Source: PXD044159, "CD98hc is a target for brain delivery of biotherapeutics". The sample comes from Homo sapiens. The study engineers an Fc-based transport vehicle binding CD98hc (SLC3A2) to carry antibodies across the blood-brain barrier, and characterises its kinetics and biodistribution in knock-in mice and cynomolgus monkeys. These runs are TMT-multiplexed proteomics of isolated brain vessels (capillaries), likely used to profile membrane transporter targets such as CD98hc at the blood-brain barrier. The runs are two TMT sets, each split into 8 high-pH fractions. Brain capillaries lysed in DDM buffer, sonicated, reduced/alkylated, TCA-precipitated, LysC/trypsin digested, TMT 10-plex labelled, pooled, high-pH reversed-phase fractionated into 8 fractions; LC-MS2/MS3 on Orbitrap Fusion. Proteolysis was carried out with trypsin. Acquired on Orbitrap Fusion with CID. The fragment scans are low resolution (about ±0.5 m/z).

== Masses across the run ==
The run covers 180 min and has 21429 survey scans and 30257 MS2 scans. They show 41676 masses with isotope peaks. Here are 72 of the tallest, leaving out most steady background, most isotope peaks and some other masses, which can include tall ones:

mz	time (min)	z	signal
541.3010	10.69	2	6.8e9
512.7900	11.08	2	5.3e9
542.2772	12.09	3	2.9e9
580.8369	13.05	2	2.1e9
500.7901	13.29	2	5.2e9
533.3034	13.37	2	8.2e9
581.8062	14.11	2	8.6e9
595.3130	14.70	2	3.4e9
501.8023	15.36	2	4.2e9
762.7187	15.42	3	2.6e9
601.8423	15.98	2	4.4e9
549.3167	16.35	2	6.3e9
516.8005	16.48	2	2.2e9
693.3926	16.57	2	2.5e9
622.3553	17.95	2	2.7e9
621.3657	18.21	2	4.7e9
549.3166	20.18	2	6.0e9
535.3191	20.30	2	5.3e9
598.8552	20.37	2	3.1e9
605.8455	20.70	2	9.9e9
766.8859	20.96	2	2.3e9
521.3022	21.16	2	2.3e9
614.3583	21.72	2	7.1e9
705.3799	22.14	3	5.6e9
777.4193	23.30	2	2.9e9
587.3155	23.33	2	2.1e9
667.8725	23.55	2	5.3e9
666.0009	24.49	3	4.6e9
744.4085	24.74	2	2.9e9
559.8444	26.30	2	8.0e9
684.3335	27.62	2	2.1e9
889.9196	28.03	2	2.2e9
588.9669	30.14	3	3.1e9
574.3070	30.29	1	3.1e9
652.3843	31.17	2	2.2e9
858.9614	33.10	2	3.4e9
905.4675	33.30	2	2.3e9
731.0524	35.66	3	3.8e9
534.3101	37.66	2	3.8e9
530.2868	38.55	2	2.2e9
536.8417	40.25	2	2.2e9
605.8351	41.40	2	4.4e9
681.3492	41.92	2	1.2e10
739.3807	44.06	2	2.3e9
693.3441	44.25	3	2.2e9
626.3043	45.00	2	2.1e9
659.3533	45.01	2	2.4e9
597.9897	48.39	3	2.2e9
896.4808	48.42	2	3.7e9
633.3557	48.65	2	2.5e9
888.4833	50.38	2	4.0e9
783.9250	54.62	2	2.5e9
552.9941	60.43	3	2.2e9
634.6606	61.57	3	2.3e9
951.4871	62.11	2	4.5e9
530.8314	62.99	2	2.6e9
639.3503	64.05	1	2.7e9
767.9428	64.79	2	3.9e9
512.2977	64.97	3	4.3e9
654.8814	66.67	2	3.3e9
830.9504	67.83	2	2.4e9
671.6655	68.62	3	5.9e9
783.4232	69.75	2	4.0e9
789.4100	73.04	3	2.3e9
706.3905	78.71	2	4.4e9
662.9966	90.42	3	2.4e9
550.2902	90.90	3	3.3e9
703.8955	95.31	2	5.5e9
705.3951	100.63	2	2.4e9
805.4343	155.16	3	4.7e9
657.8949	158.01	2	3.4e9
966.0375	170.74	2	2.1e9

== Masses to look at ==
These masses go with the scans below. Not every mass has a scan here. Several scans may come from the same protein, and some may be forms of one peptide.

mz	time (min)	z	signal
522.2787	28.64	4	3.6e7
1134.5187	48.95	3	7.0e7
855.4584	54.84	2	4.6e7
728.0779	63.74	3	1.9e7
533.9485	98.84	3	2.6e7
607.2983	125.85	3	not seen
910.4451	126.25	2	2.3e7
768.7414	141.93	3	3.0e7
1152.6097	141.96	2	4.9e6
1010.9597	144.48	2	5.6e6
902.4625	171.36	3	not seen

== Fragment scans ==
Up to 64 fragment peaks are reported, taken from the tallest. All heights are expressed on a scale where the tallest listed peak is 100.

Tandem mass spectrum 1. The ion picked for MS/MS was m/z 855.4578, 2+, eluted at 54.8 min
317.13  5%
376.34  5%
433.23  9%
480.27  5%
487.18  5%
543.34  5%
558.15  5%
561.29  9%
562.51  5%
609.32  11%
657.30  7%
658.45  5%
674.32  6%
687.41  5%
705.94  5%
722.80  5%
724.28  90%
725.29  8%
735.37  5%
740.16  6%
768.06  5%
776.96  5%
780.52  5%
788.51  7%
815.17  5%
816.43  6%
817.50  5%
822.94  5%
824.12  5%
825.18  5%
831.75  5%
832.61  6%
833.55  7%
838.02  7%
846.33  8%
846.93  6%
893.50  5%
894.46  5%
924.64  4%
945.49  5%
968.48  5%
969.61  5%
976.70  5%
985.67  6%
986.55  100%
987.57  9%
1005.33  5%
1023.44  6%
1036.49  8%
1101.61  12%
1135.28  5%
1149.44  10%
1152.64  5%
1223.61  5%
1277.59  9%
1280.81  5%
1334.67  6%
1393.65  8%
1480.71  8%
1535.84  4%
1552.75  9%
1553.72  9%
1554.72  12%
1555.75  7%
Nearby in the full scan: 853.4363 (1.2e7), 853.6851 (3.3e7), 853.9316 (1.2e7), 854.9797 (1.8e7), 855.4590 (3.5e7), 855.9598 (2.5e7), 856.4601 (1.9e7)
Peptide call: (+229.16)-SYEDPTNIQGK(+229.16) 0.99
Interpreted peaks:
376.34,y1
433.23,y2
561.29,y3
674.32,y4
788.51,y5
986.55,y7
1101.61,y8
1393.65,y10
317.13,b1
480.27,b2
609.32,b3
724.28,b4
1036.49,b7
1149.44,b8
1277.59,b9
1334.67,b10
543.34,y3-H2O
657.30,y4-NH3
968.48,y7-H2O
969.61,y7-NH3
894.46,a6
725.29,b4 isotope
987.57,y7 isotope

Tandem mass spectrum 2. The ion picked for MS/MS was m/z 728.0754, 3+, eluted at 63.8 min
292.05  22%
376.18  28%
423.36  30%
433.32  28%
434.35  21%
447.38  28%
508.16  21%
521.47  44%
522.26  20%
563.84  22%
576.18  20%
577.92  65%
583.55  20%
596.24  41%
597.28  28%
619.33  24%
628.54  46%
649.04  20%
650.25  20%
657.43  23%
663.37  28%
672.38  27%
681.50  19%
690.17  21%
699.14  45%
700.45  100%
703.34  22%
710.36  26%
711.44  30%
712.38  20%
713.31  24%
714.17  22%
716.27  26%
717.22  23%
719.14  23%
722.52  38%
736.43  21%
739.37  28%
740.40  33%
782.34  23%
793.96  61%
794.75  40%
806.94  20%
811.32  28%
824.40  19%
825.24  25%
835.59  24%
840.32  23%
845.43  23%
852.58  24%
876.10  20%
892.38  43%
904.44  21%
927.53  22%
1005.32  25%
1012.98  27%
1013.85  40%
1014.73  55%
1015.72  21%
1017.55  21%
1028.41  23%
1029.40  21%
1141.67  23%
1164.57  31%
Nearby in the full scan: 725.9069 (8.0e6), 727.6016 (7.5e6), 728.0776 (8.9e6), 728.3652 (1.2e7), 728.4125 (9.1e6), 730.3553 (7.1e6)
Peptide call: (+229.16)-EK(+229.16)EPVLTSEDYGK(+229.16) 0.99
Interpreted peaks:
376.18,y1
433.32,y2
596.24,y3
711.44,y4
840.32,y5
927.53,y6
1028.41,y7
1141.67,y8
716.27,b2
845.43,b3
423.36,b3 2+
521.47,b5 2+
577.92,b6 2+
628.54,b7 2+
672.38,b8 2+
736.43,b9 2+
793.96,b10 2+

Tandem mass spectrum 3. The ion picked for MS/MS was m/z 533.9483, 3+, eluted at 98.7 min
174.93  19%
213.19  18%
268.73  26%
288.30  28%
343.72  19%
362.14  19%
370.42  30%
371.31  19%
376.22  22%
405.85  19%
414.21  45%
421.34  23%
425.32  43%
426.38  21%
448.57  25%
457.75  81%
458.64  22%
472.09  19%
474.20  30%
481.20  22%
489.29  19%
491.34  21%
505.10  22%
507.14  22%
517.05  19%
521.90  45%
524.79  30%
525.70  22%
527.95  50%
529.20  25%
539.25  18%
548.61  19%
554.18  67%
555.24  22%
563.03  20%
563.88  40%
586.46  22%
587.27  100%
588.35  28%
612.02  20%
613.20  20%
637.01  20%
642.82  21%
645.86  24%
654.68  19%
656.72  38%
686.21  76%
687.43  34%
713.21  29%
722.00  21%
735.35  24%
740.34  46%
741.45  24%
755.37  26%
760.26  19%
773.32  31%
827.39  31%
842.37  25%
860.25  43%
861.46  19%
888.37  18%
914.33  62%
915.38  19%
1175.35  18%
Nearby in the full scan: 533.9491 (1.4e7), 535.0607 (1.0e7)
Peptide call: (+229.16)-EDLVSSWEHIR 0.99
Interpreted peaks:
174.93,y1
288.30,y2
425.32,y3
213.19,y3 2+
554.18,y4
740.34,y5
827.39,y6
414.21,y6 2+
914.33,y7
457.75,y7 2+
507.14,y8 2+
563.88,y9 2+
474.20,b2
587.27,b3
686.21,b4
773.32,b5
860.25,b6
1175.35,b8
656.72,b9 2+
713.21,b10 2+
755.37,b5-H2O
842.37,b6-H2O
527.95,precursor-H2O 3+
555.24,y4 isotope
741.45,y5 isotope
915.38,y7 isotope

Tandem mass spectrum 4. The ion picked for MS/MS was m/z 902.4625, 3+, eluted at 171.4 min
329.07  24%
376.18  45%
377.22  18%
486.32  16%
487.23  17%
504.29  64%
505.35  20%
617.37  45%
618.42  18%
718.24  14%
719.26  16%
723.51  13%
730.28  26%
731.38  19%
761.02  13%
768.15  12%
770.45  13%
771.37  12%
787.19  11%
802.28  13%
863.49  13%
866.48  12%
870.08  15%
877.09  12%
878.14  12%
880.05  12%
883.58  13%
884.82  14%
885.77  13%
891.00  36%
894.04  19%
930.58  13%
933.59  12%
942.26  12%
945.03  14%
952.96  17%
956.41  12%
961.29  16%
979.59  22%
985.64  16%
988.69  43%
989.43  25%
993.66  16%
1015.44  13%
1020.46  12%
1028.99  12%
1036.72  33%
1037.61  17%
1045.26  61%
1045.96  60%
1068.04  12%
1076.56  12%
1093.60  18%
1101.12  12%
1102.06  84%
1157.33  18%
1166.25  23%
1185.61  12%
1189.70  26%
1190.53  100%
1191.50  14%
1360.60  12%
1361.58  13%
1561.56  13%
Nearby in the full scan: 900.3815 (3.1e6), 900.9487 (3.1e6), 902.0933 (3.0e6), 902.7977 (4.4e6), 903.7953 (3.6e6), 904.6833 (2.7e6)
Peptide call: QEAFLENEDLGNSLGSAEALLQK(+229.16) 0.99
Interpreted peaks:
376.18,y1
504.29,y2
617.37,y3
930.58,y6
329.07,b3
718.24,b6
961.29,b8
1360.60,b12
952.96,b18 2+
988.69,b19 2+
1045.26,b20 2+
486.32,y2-H2O
487.23,y2-NH3
985.64,y17-H2O 2+
979.59,b19-H2O 2+
505.35,y2 isotope
618.42,y3 isotope
1361.58,b12 isotope

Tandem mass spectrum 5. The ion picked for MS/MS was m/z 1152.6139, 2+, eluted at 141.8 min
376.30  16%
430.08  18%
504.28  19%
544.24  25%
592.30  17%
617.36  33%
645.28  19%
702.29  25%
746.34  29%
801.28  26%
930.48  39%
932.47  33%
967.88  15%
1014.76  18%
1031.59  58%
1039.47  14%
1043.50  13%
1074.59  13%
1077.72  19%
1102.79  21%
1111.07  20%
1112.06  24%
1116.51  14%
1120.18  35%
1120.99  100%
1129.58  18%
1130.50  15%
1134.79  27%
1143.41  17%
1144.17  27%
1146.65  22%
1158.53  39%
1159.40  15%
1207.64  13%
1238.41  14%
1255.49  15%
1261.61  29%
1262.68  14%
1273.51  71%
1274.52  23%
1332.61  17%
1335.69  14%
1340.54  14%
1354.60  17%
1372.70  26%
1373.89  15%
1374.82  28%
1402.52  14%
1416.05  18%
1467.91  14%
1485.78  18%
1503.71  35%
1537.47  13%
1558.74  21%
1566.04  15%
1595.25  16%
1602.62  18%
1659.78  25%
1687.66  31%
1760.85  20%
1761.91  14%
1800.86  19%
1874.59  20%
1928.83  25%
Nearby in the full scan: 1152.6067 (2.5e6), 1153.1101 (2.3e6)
Peptide call: (+229.16)-AENTGVELDDVWELQK(+229.16) 0.99
Interpreted peaks:
376.30,y1
504.28,y2
617.36,y3
746.34,y4
932.47,y5
1031.59,y6
1146.65,y7
1261.61,y8
1374.82,y9
1503.71,y10
1659.78,y12
1760.85,y13
430.08,b2
544.24,b3
645.28,b4
702.29,b5
801.28,b6
930.48,b7
1043.50,b8
1158.53,b9
1273.51,b10
1372.70,b11
1558.74,b12
1687.66,b13
1800.86,b14
1928.83,b15
1129.58,y7-NH3
1485.78,y10-H2O
1255.49,b10-H2O
1354.60,b11-H2O
1143.41,precursor-H2O 2+
1130.50,y7-NH3 isotope
1159.40,b9 isotope
1262.68,y8 isotope
1274.52,b10 isotope
1373.89,b11 isotope
1761.91,y13 isotope

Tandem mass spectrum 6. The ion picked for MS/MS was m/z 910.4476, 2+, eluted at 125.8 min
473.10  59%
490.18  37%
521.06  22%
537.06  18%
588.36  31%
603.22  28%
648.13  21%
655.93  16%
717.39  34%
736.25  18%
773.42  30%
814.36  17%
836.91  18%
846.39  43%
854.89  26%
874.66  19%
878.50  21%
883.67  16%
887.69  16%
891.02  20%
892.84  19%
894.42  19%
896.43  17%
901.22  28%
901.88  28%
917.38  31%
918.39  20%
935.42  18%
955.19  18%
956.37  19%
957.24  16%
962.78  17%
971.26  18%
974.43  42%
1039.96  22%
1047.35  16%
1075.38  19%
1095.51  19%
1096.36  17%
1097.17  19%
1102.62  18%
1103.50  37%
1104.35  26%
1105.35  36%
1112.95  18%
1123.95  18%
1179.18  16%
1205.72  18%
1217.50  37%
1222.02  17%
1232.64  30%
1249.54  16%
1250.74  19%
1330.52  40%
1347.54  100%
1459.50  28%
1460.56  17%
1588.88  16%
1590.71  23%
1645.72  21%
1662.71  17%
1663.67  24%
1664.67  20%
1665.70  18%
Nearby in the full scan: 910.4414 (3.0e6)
Peptide call: (+229.16)-MELNEAWEDLQGR 0.99
Interpreted peaks:
473.10,y4
588.36,y5
974.43,y8
1103.50,y9
1217.50,y10
1330.52,y11
1459.50,y12
490.18,b2
603.22,b3
846.39,b5
917.38,b6
1232.64,b8
1347.54,b9
1645.72,b12
956.37,y8-H2O
717.39,y6 or b4
918.39,b6 isotope
1104.35,y9 isotope

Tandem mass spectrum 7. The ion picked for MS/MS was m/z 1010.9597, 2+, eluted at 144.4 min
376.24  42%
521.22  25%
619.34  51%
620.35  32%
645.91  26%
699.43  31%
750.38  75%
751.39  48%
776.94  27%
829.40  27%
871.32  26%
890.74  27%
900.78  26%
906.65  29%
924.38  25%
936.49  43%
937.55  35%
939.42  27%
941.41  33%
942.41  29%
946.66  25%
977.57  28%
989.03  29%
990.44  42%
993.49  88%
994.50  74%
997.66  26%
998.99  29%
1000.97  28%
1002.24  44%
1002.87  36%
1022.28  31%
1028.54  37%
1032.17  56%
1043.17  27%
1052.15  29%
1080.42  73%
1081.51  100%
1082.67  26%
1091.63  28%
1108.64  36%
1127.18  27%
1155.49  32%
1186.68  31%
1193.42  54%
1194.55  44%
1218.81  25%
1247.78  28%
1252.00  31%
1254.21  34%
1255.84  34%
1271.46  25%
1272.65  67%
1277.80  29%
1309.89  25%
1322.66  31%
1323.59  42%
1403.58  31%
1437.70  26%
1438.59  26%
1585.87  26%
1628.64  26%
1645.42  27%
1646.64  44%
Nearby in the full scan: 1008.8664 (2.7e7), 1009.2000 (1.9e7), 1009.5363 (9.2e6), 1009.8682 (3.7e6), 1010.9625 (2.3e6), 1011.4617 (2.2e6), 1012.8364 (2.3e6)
Peptide call: FSSDFDELSGWMNEK(+229.16) 0.99
Interpreted peaks:
376.24,y1
619.34,y3
750.38,y4
936.49,y5
993.49,y6
1080.42,y7
1193.42,y8
1322.66,y9
1437.70,y10
941.41,b8
1028.54,b9
1271.46,b11
1628.64,b14-NH3
1002.24,precursor-H2O 2+
751.39,y4 isotope
1194.55,y8 isotope
1438.59,y10 isotope

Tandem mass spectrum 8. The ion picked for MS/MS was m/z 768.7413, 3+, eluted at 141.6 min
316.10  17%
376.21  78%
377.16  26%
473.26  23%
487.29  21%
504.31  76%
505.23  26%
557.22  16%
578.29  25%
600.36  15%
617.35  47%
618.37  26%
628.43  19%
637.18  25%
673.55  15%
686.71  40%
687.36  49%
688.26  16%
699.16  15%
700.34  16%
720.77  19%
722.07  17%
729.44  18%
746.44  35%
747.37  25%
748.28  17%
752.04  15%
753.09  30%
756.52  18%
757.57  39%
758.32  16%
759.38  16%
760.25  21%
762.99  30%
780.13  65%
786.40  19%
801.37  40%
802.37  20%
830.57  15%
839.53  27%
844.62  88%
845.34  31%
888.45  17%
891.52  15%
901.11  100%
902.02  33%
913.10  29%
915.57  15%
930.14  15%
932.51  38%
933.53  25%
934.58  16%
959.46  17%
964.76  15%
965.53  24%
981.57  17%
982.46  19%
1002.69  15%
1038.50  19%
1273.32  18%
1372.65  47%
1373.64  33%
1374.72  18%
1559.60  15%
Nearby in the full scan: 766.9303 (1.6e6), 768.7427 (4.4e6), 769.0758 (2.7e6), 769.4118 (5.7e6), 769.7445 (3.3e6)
The same neutral mass as scan 5, in a different charge state and at about the same time. Recurring here: scan 5's b6, b11, y1, y2, y3, y4 and y5.
Peptide call: (+229.16)-AENTGVELDDVWELQK(+229.16) 0.99
Interpreted peaks:
376.21,y1
504.31,y2
617.35,y3
746.44,y4
932.51,y5
830.57,y12 2+
1002.69,y15 2+
801.37,b6
637.18,b10 2+
1372.65,b11
686.71,b11 2+
780.13,b12 2+
844.62,b13 2+
901.11,b14 2+
487.29,y2-NH3
600.36,y3-NH3
729.44,y4-NH3
915.57,y5-NH3
762.99,precursor-H2O 3+
377.16,y1 isotope
505.23,y2 isotope
618.37,y3 isotope
802.37,b6 isotope
933.53,y5 isotope
1373.64,b11 isotope

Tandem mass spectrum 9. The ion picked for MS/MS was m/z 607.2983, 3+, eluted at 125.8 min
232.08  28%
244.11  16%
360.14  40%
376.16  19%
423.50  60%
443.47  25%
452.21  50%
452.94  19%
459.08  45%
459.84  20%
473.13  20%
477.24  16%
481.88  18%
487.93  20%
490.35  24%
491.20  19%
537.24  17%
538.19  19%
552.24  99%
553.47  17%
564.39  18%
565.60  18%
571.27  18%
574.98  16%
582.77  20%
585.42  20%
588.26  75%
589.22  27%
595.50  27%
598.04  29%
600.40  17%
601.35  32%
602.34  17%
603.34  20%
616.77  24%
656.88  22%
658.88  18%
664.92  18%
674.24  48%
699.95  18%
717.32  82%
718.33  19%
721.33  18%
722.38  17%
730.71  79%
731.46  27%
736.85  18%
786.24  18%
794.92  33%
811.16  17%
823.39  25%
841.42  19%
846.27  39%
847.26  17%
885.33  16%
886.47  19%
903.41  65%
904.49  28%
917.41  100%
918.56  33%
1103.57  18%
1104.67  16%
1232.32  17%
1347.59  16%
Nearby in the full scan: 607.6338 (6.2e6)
Same neutral mass as scan 6, at another charge and at about the same time. Shared peaks include that scan's b2, b3, b5, b6, b9 and y5.
Peptide call: (+229.16)-MELNEAWEDLQGR 0.99
Interpreted peaks:
232.08,y2
360.14,y3
588.26,y5
903.41,y7
452.21,y7 2+
487.93,y8 2+
490.35,b2
603.34,b3
846.27,b5
917.41,b6
459.08,b6 2+
616.77,b8 2+
1347.59,b9
674.24,b9 2+
794.92,b11 2+
823.39,b12 2+
571.27,y5-NH3
885.33,y7-H2O
600.40,y10-H2O 2+
656.88,y11-H2O 2+
473.13,y4 or b2-NH3
552.24,y9 2+ or b7 2+
717.32,y6 or b4
730.71,b10 2+ or y12 2+
1103.57,b7 or y9
601.35,precursor-H2O 3+
589.22,y5 isotope
847.26,b5 isotope
904.49,y7 isotope
918.56,b6 isotope

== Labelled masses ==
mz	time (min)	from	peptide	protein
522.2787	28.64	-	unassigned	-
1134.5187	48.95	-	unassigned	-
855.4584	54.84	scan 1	(+229.16)-SYEDPTNIQGK(+229.16)	SPTA1
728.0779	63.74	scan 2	(+229.16)-EK(+229.16)EPVLTSEDYGK(+229.16)	SPTA1
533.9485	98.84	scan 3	(+229.16)-EDLVSSWEHIR	SPTA1
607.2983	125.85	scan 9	(+229.16)-MELNEAWEDLQGR	SPTA1
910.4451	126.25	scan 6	(+229.16)-MELNEAWEDLQGR	SPTA1
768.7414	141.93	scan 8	(+229.16)-AENTGVELDDVWELQK(+229.16)	SPTA1
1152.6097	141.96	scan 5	(+229.16)-AENTGVELDDVWELQK(+229.16)	SPTA1
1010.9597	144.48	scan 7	FSSDFDELSGWMNEK(+229.16)	SPTA1
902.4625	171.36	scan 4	QEAFLENEDLGNSLGSAEALLQK(+229.16)	SPTA1

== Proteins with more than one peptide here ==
- Scans 1, 2, 3, 4, 5, 6, 7, 8 and 9: 7 peptides of Spectrin alpha chain, erythrocytic 1 (SPTA1, P02549). These scans cover residues 80-90, 282-294, 346-356, 375-389, 495-517, 1103-1118 and 1265-1277 of its 2419 residues.